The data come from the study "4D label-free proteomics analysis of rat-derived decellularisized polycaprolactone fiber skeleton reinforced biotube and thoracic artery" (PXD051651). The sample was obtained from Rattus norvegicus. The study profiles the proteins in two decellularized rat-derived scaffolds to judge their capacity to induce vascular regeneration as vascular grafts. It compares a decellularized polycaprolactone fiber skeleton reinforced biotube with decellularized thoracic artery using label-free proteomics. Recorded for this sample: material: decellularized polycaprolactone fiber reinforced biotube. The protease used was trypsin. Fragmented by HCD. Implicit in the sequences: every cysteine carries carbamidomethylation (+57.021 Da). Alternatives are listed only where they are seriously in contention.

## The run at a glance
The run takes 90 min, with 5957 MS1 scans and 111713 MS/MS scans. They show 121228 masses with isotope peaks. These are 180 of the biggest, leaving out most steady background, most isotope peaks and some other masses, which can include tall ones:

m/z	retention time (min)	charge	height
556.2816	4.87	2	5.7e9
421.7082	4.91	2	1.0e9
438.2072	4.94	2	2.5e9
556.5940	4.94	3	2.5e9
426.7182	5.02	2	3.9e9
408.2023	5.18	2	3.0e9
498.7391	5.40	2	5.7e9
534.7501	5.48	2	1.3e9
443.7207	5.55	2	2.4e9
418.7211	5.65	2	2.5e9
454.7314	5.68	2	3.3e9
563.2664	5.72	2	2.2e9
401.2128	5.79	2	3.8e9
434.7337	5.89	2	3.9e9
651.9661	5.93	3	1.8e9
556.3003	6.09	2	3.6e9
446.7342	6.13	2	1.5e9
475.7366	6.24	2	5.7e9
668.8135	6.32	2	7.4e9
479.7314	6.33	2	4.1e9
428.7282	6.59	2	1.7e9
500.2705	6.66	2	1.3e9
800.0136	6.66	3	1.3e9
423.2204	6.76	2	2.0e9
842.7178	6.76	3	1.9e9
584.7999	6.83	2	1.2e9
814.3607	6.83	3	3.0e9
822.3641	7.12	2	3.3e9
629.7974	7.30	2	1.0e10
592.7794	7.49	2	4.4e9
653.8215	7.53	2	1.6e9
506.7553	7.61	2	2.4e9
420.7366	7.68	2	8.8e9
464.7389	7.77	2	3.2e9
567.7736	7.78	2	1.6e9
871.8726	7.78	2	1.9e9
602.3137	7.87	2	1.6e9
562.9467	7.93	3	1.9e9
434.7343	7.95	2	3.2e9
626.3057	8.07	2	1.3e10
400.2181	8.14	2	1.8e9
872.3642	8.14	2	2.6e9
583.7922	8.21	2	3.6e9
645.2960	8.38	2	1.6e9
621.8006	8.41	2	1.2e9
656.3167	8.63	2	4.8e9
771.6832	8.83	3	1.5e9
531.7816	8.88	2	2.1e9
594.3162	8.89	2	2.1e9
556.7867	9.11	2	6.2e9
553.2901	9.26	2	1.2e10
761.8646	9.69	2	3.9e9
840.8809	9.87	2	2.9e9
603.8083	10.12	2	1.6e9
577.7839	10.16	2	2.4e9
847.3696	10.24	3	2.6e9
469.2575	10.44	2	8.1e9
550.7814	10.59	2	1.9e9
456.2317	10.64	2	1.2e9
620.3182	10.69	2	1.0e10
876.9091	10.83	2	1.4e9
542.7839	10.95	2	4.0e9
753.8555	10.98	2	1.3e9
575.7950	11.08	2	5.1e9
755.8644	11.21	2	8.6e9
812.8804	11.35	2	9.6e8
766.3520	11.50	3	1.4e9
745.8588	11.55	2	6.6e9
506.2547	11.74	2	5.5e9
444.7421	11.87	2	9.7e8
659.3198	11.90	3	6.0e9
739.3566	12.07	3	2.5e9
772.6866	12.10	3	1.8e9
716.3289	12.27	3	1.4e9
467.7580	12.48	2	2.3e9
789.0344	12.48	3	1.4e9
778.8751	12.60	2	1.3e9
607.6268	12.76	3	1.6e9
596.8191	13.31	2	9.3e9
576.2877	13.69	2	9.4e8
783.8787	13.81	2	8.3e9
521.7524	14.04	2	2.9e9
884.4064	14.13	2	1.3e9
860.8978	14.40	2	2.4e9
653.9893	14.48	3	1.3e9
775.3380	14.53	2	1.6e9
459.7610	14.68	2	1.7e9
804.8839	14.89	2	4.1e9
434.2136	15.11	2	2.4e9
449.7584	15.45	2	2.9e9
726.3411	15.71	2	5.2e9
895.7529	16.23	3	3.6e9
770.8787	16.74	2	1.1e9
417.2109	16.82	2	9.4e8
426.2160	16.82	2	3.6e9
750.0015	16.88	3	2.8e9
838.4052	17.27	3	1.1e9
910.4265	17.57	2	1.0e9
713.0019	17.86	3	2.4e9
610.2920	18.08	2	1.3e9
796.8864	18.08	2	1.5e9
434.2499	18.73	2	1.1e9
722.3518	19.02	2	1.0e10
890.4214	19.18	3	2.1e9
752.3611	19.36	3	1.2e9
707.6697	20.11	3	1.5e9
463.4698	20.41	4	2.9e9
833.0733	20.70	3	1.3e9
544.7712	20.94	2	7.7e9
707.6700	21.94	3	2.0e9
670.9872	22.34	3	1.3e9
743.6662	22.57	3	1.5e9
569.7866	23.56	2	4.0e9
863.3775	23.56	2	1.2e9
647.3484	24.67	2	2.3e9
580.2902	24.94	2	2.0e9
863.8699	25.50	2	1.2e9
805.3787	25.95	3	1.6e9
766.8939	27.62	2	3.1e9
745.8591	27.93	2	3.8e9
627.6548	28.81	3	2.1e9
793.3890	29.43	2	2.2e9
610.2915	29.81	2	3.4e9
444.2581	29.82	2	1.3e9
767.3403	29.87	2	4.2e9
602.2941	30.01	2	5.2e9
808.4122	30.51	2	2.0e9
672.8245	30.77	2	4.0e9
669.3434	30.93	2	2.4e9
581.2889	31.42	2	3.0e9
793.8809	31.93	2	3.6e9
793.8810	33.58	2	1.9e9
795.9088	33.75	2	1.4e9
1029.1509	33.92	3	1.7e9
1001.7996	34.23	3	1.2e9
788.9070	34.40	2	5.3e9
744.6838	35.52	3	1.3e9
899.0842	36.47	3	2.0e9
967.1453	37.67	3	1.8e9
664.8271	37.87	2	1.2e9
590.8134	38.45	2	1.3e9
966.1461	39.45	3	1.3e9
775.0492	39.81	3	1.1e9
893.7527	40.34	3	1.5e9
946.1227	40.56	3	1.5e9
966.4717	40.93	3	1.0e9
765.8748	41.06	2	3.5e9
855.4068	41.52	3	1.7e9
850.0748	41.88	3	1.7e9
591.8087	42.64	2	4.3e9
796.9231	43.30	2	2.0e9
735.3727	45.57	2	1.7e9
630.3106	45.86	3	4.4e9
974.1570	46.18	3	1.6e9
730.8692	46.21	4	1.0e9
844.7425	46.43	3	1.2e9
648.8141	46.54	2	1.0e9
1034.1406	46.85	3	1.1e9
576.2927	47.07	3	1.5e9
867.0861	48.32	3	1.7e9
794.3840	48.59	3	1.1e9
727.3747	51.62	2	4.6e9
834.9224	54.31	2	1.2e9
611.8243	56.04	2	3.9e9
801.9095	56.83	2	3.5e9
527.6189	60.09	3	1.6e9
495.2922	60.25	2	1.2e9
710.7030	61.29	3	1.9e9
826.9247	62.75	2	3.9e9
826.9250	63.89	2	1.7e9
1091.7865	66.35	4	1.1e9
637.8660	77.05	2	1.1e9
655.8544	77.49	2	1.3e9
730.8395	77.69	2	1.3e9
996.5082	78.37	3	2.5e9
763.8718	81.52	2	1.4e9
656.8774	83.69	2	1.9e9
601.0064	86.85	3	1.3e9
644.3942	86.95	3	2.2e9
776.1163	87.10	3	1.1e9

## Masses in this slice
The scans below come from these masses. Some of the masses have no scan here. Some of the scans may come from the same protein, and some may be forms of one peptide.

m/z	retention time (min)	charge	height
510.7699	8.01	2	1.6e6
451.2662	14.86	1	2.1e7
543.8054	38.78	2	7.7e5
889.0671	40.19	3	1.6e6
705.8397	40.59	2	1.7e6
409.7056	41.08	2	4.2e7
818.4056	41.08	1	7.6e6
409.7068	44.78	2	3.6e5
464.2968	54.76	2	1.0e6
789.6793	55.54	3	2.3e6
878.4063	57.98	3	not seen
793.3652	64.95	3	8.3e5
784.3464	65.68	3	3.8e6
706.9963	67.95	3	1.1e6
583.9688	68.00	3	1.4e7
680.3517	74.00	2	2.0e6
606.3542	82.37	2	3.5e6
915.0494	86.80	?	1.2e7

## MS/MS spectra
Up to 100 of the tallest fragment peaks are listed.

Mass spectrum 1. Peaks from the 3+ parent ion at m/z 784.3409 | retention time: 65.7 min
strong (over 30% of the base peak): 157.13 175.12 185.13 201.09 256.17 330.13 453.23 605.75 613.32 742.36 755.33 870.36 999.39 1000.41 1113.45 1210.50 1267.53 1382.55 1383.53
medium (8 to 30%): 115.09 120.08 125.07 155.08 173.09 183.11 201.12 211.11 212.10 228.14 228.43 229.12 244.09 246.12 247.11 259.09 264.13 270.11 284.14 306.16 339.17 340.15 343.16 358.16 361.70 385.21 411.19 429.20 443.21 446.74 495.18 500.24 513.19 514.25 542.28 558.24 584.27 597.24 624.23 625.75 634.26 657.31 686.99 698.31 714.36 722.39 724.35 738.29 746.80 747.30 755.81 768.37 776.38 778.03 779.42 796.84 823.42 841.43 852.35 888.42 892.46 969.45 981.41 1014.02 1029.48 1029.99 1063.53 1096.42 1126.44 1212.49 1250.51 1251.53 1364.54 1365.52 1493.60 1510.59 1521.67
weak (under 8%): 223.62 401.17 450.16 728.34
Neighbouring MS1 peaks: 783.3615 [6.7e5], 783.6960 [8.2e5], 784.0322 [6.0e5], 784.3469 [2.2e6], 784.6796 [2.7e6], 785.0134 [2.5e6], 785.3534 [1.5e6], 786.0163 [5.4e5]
Ranking:
- ALAEEVEVQDGPNEDGNMFMR (prob. 90%)
Fragment ions: 175.12 is y1; 306.16 is y2; 453.23 is y3; 584.27 is y4; 698.31 is y5; 755.33 is y6; 870.36 is y7; 999.39 is y8; 1113.45 is y9; 1210.50 is y10; 605.75 is y10(2+); 1267.53 is y11; 634.26 is y11(2+); 1382.55 is y12; 1510.59 is y13; 755.81 is y13(2+); 185.13 is b2; 256.17 is b3; 385.21 is b4; 514.25 is b5; 613.32 is b6; 742.36 is b7; 841.43 is b8; 738.29 is y6-NH3; 852.35 is y7-H2O; 1096.42 is y9-NH3; 597.24 is y10-NH3(2+); 1250.51 is y11-NH3; 625.75 is y11-NH3(2+); 1364.54 is y12-H2O; 1365.52 is y12-NH3; 1493.60 is y13-NH3; 746.80 is y13-H2O(2+); 747.30 is y13-NH3(2+); 796.84 is y14-NH3(2+); 724.35 is b7-H2O; 823.42 is b8-H2O; 157.13 is a2; 155.08 is int. GP; 173.09 is int. AE-CO; 201.09 is int. AE; 201.12 is int. EV-CO; 211.11 is int. EV-H2O; 212.10 is int. PN; 228.14 is int. VQ; 229.12 is int. EV; 244.09 is int. QD; 259.09 is int. EE; 270.11 is int. DGP; 330.13 is int. AEE; 340.15 is int. EEV-H2O; 343.16 is int. VQD; 358.16 is int. EEV; 429.20 is int. AEEV; 443.21 is int. LAEE; 513.19 is int. PNEDG; 120.08 is F immonium

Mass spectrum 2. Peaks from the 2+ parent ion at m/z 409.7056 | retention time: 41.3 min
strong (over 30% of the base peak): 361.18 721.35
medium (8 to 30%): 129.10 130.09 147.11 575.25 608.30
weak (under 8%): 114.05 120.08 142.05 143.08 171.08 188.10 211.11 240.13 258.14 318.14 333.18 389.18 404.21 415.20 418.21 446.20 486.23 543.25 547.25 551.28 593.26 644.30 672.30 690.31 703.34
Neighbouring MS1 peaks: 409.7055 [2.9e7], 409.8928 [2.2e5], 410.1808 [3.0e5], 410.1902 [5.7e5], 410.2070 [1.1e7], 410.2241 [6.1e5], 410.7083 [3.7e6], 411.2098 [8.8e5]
Ranking:
- PKEMGEK (prob. 99%)
Fragment ions: 147.11 is y1; 333.18 is y3; 593.26 is y5; 721.35 is y6; 361.18 is y6(2+); 486.23 is b4; 543.25 is b5; 672.30 is b6; 129.10 is y1-H2O; 130.09 is y1-NH3; 258.14 is y2-H2O; 446.20 is y4-H2O; 575.25 is y5-H2O; 703.34 is y6-H2O; 644.30 is a6; 389.18 is int. KEM

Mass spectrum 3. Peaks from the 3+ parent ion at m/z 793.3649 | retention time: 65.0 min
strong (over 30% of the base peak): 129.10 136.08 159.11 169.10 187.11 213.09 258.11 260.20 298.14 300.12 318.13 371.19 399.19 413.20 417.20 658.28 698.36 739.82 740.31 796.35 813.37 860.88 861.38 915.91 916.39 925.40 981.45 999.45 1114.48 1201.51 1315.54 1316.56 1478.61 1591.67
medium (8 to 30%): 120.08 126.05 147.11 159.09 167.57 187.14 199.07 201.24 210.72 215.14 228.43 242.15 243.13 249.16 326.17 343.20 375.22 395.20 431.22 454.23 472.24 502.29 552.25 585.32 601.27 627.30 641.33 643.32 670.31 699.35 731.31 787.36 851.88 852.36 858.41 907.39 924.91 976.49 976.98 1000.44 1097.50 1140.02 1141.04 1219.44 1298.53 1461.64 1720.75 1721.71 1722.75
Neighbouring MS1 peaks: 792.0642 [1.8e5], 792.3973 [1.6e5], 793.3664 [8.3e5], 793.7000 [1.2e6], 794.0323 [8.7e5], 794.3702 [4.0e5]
Ranking:
- VSETLQEIYNSDWDGHEDLK (prob. 99%)
Fragment ions: 147.11 is y1; 260.20 is y2; 375.22 is y3; 641.33 is y5; 698.36 is y6; 813.37 is y7; 999.45 is y8; 1114.48 is y9; 1201.51 is y10; 601.27 is y10(2+); 1315.54 is y11; 658.28 is y11(2+); 1478.61 is y12; 739.82 is y12(2+); 796.35 is y13(2+); 1720.75 is y14; 860.88 is y14(2+); 924.91 is y15(2+); 981.45 is y16(2+); 1140.02 is y19(2+); 187.11 is b2; 417.20 is b4; 129.10 is y1-H2O; 1298.53 is y11-NH3; 731.31 is y12-NH3(2+); 851.88 is y14-H2O(2+); 852.36 is y14-NH3(2+); 915.91 is y15-H2O(2+); 916.39 is y15-NH3(2+); 169.10 is b2-H2O; 298.14 is b3-H2O; 399.19 is b4-H2O; 159.11 is a2; 787.36 is prec-H2O(3+); 187.14 is int. TL-CO; 215.14 is int. TL; 242.15 is int. LQ; 243.13 is int. EI; 258.11 is int. QE; 300.12 is int. SET-H2O; 318.13 is int. SET; 343.20 is int. TLQ; 371.19 is int. LQE; 472.24 is int. ETLQ; 136.08 is Y immonium; 159.09 is W immonium; 740.31 is y12(2+) iso1; 861.38 is y14(2+) iso1; 925.40 is y15(2+) iso1

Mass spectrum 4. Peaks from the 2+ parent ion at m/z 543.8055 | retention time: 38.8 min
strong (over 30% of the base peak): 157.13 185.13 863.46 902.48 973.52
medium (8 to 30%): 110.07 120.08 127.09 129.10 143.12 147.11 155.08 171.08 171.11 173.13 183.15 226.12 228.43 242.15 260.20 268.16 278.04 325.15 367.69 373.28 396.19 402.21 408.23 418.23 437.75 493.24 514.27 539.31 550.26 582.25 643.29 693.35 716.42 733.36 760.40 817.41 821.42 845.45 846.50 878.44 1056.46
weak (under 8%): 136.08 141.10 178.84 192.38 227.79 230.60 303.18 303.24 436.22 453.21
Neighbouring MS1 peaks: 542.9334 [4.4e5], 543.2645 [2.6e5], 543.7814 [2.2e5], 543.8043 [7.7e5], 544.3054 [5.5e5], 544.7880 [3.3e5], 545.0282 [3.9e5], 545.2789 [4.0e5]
Ranking:
- IAGEDEVLLK (prob. 99%)
Fragment ions: 147.11 is y1; 260.20 is y2; 373.28 is y3; 716.42 is y6; 845.45 is y7; 902.48 is y8; 973.52 is y9; 185.13 is b2; 242.15 is b3; 129.10 is y1-H2O; 157.13 is a2

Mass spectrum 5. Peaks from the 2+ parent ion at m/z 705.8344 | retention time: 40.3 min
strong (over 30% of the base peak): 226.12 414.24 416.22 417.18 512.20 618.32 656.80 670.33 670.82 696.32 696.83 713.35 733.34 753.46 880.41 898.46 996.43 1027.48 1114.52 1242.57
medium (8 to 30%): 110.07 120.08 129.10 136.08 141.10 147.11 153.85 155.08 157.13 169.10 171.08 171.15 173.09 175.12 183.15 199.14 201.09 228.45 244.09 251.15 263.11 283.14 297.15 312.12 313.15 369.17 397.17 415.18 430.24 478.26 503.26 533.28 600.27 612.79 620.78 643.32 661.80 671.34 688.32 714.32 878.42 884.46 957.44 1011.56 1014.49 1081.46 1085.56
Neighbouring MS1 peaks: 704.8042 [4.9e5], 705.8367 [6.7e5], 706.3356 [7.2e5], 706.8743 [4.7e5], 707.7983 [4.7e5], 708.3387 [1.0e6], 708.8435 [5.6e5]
Ranking:
- APQSFFDTTPSGR (prob. 99%)
Fragment ions: 175.12 is y1; 416.22 is y4; 618.32 is y6; 733.34 is y7; 880.41 is y8; 1027.48 is y9; 1114.52 is y10; 1242.57 is y11; 169.10 is b2; 297.15 is b3; 612.79 is y11-H2O(2+); 661.80 is y12-NH3(2+); 141.10 is a2; 696.83 is prec-H2O(2+); 313.15 is int. PQS; 120.08 is F immonium

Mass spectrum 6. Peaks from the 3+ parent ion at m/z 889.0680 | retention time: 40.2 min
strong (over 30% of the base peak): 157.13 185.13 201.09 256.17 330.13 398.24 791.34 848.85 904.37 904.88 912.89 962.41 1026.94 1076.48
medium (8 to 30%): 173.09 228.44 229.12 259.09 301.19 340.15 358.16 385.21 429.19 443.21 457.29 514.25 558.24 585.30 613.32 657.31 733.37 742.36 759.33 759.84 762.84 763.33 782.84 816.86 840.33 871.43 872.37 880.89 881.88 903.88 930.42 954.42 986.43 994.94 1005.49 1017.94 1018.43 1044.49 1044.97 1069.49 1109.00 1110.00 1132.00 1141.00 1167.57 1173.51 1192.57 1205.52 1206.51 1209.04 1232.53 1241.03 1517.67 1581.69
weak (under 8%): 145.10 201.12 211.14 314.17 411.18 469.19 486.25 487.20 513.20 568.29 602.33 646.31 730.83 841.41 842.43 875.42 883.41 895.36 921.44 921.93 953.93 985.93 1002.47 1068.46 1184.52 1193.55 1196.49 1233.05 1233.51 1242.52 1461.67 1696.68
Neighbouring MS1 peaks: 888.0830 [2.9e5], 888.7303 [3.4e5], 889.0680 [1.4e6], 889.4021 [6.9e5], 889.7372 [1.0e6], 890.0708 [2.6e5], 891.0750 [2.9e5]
Compared with scan 1, this peptide measures about 314.18 Da heavier. Shared peaks include that scan's b2, b3, b4, b5, b6 and b7. Moved by the same mass, divided by the ion's charge: scan 1's y7 to 1184.52 (y10 here), y10(2+) to 762.84 (y13(2+) here), y11 to 1581.69 (y14 here), y11(2+) to 791.34 (y14(2+) here), y13(2+) to 912.89 (y16(2+) here).
Ranking:
- ALAEEVEVQDGPNEDGNM[+15.9949]FM[+15.9949]RPGK (prob. 99%)
Fragment ions: 301.19 is y3; 457.29 is y4; 1069.49 is y9; 1184.52 is y10; 762.84 is y13(2+); 1581.69 is y14; 791.34 is y14(2+); 1696.68 is y15; 848.85 is y15(2+); 912.89 is y16(2+); 962.41 is y17(2+); 1026.94 is y18(2+); 1076.48 is y19(2+); 1141.00 is y20(2+); 1205.52 is y21(2+); 1241.03 is y22(2+); 185.13 is b2; 256.17 is b3; 385.21 is b4; 514.25 is b5; 613.32 is b6; 742.36 is b7; 1005.49 is y9-CH4SO; 730.83 is y13-CH4SO(2+); 1517.67 is y14-CH4SO; 782.84 is y14-NH3(2+); 840.33 is y15-NH3(2+); 880.89 is y16-CH4SO(2+); 903.88 is y16-H2O(2+); 904.37 is y16-NH3(2+); 930.42 is y17-CH4SO(2+); 994.94 is y18-CH4SO(2+); 1017.94 is y18-H2O(2+); 1018.43 is y18-NH3(2+); 1109.00 is y20-CH4SO(2+); 1132.00 is y20-H2O(2+); 1173.51 is y21-CH4SO(2+); 1209.04 is y22-CH4SO(2+); 1232.53 is y22-NH3(2+); 157.13 is a2; 486.25 is a5; 173.09 is int. AE-CO; 201.09 is int. AE; 201.12 is int. EV-CO; 229.12 is int. EV; 259.09 is int. EE; 314.17 is int. LAE; 330.13 is int. AEE; 340.15 is int. EEV-H2O; 358.16 is int. EEV; 429.19 is int. AEEV; 443.21 is int. LAEE

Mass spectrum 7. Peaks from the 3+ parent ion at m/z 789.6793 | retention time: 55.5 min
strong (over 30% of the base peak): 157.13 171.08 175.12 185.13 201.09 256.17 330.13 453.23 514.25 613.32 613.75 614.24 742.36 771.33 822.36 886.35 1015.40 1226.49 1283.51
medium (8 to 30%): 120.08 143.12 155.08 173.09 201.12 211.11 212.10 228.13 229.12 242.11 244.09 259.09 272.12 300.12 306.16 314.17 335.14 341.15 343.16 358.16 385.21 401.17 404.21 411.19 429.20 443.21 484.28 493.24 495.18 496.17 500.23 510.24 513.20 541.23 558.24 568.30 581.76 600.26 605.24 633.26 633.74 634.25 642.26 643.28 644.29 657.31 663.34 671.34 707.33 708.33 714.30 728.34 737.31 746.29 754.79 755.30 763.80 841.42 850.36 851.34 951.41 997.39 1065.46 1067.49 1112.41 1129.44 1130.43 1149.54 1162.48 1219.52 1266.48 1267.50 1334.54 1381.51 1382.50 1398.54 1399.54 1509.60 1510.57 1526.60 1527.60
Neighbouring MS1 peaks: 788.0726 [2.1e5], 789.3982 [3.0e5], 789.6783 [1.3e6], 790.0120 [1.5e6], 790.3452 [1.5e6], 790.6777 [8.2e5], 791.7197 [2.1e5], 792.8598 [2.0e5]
Compared with scan 1, this peptide measures about 16.02 Da heavier. The peaks in common include scan 1's b4, b5, b6, b7, b8, y1, y2 and y3. Shifted by that mass, divided by the ion's charge: scan 1's y7 to 886.35, y8 to 1015.40, y9 to 1129.44, y10 to 1226.49, y10(2+) to 613.75.
Ranking:
- ALAEEVEVQDGPNEDGNM[+15.9949]FMR (prob. 99%)
Fragment ions: 175.12 is y1; 306.16 is y2; 453.23 is y3; 600.26 is y4; 714.30 is y5; 771.33 is y6; 886.35 is y7; 1015.40 is y8; 1129.44 is y9; 1226.49 is y10; 613.75 is y10(2+); 1283.51 is y11; 642.26 is y11(2+); 1398.54 is y12; 1526.60 is y13; 763.80 is y13(2+); 185.13 is b2; 256.17 is b3; 385.21 is b4; 514.25 is b5; 613.32 is b6; 742.36 is b7; 841.42 is b8; 822.36 is y7-CH4SO; 997.39 is y8-H2O; 1112.41 is y9-NH3; 605.24 is y10-NH3(2+); 1219.52 is y11-CH4SO; 1266.48 is y11-NH3; 633.26 is y11-H2O(2+); 633.74 is y11-NH3(2+); 1334.54 is y12-CH4SO; 1381.51 is y12-NH3; 754.79 is y13-H2O(2+); 755.30 is y13-NH3(2+); 1067.49 is b10-NH3; 157.13 is a2; 155.08 is int. GP; 173.09 is int. AE-CO; 201.09 is int. AE; 201.12 is int. EV-CO; 211.11 is int. EV-H2O; 212.10 is int. PN; 228.13 is int. VQ; 229.12 is int. EV; 244.09 is int. QD; 259.09 is int. EE; 314.17 is int. LAE; 330.13 is int. AEE; 341.15 is int. PNE; 343.16 is int. VQD; 358.16 is int. EEV; 429.20 is int. AEEV; 443.21 is int. LAEE; 120.08 is F immonium; 1130.43 is y9 iso1; 1399.54 is y12 iso1; 1527.60 is y13 iso1

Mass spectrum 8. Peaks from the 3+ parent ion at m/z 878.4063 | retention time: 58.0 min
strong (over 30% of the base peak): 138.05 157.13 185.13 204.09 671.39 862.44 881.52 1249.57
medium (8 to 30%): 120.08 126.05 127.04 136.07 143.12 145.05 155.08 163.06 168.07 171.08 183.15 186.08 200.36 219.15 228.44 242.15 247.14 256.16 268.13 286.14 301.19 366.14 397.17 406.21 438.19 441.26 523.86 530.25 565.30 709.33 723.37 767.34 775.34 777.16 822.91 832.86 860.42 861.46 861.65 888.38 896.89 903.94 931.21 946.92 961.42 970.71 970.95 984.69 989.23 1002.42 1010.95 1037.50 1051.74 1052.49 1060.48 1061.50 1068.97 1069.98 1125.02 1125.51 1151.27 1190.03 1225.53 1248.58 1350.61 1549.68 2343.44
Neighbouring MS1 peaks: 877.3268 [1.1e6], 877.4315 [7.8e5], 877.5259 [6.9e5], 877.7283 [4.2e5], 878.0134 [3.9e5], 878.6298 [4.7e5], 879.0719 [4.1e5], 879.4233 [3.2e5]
Relative to scan 6, the neutral mass is about 31.99 Da lighter. Recurring here: scan 6's b2, b3 and y3. Shifted by that mass, divided by the ion's charge: scan 6's y9 to 1037.50, y14 to 1549.68, y14(2+) to 775.34, y15(2+) to 832.86, y16(2+) to 896.89.
Ranking:
- ALAEEVEVQDGPNEDGNMFMRPGK (prob. 90%)
Fragment ions: 301.19 is y3; 1037.50 is y9; 1549.68 is y14; 775.34 is y14(2+); 832.86 is y15(2+); 896.89 is y16(2+); 1010.95 is y18(2+); 1060.48 is y19(2+); 1125.02 is y20(2+); 185.13 is b2; 256.16 is b3; 888.38 is y16-NH3(2+); 1002.42 is y18-NH3(2+); 157.13 is a2; 120.08 is F immonium; 1125.51 is y20(2+) iso1

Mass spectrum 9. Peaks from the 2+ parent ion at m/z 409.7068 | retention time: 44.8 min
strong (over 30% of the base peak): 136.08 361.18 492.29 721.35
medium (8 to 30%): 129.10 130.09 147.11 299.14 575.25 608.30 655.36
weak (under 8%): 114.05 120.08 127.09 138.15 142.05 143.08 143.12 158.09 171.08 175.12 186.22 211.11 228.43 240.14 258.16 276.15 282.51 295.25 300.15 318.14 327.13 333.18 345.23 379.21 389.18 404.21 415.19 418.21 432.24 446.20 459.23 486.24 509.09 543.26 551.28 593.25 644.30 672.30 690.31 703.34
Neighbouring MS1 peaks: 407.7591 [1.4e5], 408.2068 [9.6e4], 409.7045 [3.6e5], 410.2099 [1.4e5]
Same precursor as scan 2, but 3 min later. Shared peaks include that scan's b4, b5, b6, y1, y3, y5, y6 and y6(2+).
Ranking:
- PKEMGEK (prob. 95%)
Fragment ions: 147.11 is y1; 276.15 is y2; 333.18 is y3; 593.25 is y5; 721.35 is y6; 361.18 is y6(2+); 486.24 is b4; 543.26 is b5; 672.30 is b6; 129.10 is y1-H2O; 130.09 is y1-NH3; 446.20 is y4-H2O; 575.25 is y5-H2O; 703.34 is y6-H2O; 644.30 is a6

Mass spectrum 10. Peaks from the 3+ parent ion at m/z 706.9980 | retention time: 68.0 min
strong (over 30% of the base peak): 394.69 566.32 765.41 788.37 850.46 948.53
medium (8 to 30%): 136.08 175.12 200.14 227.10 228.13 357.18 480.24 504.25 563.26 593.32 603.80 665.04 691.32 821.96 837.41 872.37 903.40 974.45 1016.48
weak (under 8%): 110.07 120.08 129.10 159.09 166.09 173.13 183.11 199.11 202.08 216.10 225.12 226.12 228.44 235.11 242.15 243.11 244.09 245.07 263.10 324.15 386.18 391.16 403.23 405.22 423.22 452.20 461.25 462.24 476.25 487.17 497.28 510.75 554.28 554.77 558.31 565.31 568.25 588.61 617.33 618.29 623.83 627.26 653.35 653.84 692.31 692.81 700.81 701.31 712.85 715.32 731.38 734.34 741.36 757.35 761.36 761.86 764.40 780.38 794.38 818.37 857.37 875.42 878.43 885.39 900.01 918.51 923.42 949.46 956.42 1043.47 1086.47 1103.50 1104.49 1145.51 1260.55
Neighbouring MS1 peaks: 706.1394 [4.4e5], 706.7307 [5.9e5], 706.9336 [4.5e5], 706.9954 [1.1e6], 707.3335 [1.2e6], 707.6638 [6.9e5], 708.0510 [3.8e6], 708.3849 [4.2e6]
Ranking:
- IQDFLNQDELDPQCVER (prob. 99%)
Fragment ions: 175.12 is y1; 403.23 is y3; 563.26 is y4; 691.32 is y5; 788.37 is y6; 394.69 is y6(2+); 903.40 is y7; 452.20 is y7(2+); 1016.48 is y8; 1145.51 is y9; 1260.55 is y10; 242.15 is b2; 357.18 is b3; 504.25 is b4; 617.33 is b5; 731.38 is b6; 974.45 is b8; 1103.50 is b9; 386.18 is y6-NH3(2+); 885.39 is y7-H2O; 225.12 is b2-NH3; 1086.47 is b9-NH3; 476.25 is a4; 391.16 is int. QDF; 120.08 is F immonium

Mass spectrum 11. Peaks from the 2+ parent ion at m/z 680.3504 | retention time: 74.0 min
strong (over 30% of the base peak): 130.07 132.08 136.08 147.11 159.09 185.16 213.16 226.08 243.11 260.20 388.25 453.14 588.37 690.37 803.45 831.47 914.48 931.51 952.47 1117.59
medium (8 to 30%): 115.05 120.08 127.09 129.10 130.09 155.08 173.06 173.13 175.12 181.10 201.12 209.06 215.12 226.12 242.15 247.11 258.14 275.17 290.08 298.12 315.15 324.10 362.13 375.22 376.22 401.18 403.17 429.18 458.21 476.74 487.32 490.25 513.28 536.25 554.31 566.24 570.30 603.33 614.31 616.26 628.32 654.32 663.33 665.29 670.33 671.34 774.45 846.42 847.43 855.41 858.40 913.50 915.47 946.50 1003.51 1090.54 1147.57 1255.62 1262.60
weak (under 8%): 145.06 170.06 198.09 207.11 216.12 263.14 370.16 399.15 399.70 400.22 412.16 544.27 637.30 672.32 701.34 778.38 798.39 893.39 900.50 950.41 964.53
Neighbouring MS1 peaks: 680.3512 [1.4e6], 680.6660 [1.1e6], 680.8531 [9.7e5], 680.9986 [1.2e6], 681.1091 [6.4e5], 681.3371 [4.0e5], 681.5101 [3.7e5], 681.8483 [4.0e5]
Ranking:
- NQWQLSLDDLK (prob. 99%)
Fragment ions: 147.11 is y1; 260.20 is y2; 375.22 is y3; 490.25 is y4; 603.33 is y5; 690.37 is y6; 803.45 is y7; 931.51 is y8; 1117.59 is y9; 243.11 is b2; 429.18 is b3; 670.33 is b5; 129.10 is y1-H2O; 130.09 is y1-NH3; 913.50 is y8-H2O; 914.48 is y8-NH3; 226.08 is b2-NH3; 412.16 is b3-NH3; 215.12 is a2; 159.09 is W immonium

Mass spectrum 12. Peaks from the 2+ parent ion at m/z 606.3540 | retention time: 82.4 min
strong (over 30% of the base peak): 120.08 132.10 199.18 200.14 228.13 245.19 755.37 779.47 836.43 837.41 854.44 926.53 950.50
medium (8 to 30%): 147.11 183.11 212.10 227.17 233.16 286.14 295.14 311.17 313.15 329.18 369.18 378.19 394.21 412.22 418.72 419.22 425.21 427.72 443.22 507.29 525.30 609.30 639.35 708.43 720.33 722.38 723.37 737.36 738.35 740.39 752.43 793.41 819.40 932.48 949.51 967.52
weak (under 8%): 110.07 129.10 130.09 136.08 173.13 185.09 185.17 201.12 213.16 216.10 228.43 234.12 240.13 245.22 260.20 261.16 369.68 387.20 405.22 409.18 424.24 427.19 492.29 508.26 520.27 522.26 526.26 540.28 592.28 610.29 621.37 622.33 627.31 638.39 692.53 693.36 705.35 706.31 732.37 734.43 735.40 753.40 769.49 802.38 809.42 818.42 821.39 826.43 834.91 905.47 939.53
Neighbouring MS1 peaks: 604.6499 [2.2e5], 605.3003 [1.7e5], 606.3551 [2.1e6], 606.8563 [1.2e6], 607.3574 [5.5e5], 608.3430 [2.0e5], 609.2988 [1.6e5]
Ranking:
- NLTNPNTVIIL (prob. 99%)
Fragment ions: 132.10 is y1; 245.19 is y2; 228.13 is b2; 329.18 is b3; 443.22 is b4; 540.28 is b5; 755.37 is b7; 854.44 is b8; 967.52 is b9; 227.17 is y2-H2O; 311.17 is b3-H2O; 425.21 is b4-H2O; 737.36 is b7-H2O; 836.43 is b8-H2O; 837.41 is b8-NH3; 949.51 is b9-H2O; 950.50 is b9-NH3; 200.14 is a2; 173.13 is int. TV-CO; 183.11 is int. TV-H2O; 185.17 is int. VI-CO; 201.12 is int. TV; 212.10 is int. NP; 213.16 is int. VI; 216.10 is int. TN; 295.14 is int. TNP-H2O; 313.15 is int. TNP; 412.22 is int. PNTV; 427.19 is int. TNPN; 525.30 is int. PNTVI; 638.39 is int. PNTVII

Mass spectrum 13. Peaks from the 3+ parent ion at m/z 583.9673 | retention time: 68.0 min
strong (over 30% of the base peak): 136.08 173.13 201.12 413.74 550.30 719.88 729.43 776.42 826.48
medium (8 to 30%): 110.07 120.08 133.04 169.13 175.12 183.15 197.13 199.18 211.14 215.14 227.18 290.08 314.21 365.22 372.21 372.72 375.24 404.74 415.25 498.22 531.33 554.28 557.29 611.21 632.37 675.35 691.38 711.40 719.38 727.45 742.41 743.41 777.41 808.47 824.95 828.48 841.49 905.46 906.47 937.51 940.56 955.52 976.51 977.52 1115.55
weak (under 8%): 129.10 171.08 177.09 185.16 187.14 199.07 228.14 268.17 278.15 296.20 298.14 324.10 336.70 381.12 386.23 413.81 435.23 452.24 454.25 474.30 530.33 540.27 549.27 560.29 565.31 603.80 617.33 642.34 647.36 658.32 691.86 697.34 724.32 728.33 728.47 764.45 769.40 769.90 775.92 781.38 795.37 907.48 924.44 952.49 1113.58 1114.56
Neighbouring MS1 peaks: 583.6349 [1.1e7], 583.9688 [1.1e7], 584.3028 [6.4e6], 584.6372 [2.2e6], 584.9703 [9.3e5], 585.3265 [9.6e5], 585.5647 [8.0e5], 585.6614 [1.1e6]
Ranking:
- SLLTGYCEPPTGVSLR (prob. 99%)
Fragment ions: 175.12 is y1; 375.24 is y3; 474.30 is y4; 531.33 is y5; 632.37 is y6; 729.43 is y7; 365.22 is y7(2+); 826.48 is y8; 413.74 is y8(2+); 955.52 is y9; 1115.55 is y10; 201.12 is b2; 314.21 is b3; 415.25 is b4; 795.37 is b7; 808.47 is y8-H2O; 404.74 is y8-H2O(2+); 937.51 is y9-H2O; 549.27 is y10-H2O(2+); 296.20 is b3-H2O; 617.33 is b6-H2O; 173.13 is a2; 187.14 is int. LT-CO; 197.13 is int. LT-H2O; 199.18 is int. LL-CO; 215.14 is int. LT; 227.18 is int. LL; 290.08 is int. CE; 324.10 is int. YC; 381.12 is int. GYC; 133.04 is C(cam) immonium; 136.08 is Y immonium

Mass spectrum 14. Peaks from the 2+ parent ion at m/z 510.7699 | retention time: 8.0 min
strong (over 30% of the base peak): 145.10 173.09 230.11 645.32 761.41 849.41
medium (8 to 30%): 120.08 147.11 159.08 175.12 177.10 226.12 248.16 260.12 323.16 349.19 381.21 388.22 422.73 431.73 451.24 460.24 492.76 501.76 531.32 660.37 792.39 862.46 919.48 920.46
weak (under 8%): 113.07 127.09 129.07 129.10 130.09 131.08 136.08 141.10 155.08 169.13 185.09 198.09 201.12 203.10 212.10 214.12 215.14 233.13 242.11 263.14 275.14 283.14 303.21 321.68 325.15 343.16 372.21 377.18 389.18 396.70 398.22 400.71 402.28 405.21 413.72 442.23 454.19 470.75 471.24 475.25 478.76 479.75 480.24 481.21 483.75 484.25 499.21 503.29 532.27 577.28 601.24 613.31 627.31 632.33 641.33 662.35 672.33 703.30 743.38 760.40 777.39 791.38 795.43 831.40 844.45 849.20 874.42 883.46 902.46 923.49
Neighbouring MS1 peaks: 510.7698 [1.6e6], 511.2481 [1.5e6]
Ranking:
- TGTTEEVKR (prob. 99%)
Fragment ions: 175.12 is y1; 303.21 is y2; 402.28 is y3; 531.32 is y4; 660.37 is y5; 761.41 is y6; 381.21 is y6(2+); 862.46 is y7; 431.73 is y7(2+); 919.48 is y8; 460.24 is y8(2+); 159.08 is b2; 260.12 is b3; 321.68 is y5-H2O(2+); 372.21 is y6-H2O(2+); 844.45 is y7-H2O; 422.73 is y7-H2O(2+); 902.46 is y8-NH3; 451.24 is y8-H2O(2+); 242.11 is b3-H2O; 343.16 is b4-H2O; 601.24 is b6-H2O; 131.08 is a2; 501.76 is prec-H2O(2+)

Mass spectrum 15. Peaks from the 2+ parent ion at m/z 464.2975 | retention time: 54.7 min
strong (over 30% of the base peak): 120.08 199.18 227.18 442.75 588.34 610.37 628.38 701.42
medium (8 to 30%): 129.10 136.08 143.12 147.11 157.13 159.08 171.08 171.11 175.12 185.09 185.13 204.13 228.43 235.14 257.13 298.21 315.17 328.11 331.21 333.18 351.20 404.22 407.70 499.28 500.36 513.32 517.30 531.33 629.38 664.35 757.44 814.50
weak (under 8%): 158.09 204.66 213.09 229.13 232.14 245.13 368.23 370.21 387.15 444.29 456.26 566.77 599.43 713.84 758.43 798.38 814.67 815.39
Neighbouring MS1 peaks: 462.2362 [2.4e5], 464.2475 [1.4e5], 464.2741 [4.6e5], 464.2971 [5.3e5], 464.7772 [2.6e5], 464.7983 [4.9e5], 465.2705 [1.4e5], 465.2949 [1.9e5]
Ranking:
- ILLALAEGK (prob. 99%)
Fragment ions: 147.11 is y1; 204.13 is y2; 333.18 is y3; 404.22 is y4; 517.30 is y5; 588.34 is y6; 701.42 is y7; 814.50 is y8; 227.18 is b2; 129.10 is y1-H2O; 315.17 is y3-H2O; 499.28 is y5-H2O; 199.18 is a2; 298.21 is int. LLA

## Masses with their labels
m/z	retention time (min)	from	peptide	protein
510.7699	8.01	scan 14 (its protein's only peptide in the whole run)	TGTTEEVKR	Col6a3 (rests on one peptide)
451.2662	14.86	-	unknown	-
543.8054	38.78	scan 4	IAGEDEVLLK	Abcc3
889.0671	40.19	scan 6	ALAEEVEVQDGPNEDGNM[+15.9949]FM[+15.9949]RPGK	Cyc1
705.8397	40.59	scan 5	APQSFFDTTPSGR	Abcc3
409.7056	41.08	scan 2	PKEMGEK	Syne2
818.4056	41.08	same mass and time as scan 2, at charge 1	PKEMGEK	Syne2
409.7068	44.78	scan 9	PKEMGEK	Syne2
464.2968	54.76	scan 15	ILLALAEGK	Abcc3
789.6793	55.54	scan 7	ALAEEVEVQDGPNEDGNM[+15.9949]FMR	Cyc1
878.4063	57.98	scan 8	ALAEEVEVQDGPNEDGNMFMRPGK	Cyc1
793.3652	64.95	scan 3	VSETLQEIYNSDWDGHEDLK	Bin2
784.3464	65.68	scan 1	ALAEEVEVQDGPNEDGNMFMR	Cyc1
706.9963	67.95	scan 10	IQDFLNQDELDPQCVER	Abcc3
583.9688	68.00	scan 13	SLLTGYCEPPTGVSLR	Cyc1
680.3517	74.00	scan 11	NQWQLSLDDLK	Cnp
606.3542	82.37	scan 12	NLTNPNTVIIL	Rab14
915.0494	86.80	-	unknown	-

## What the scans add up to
- Scans 1, 6, 7, 8 and 13: 3 peptides of Cytochrome c-1 (Cyc1, D3ZFQ8). These scans cover residues 148-171 and 214-229 of its 326 residues.
- Scans 4, 5, 10 and 15: 4 peptides of ATP-binding cassette sub-family C member 3 (Abcc3, O88563). These scans cover residues 156-164, 279-288, 600-616 and 1050-1062 of its 1522 residues.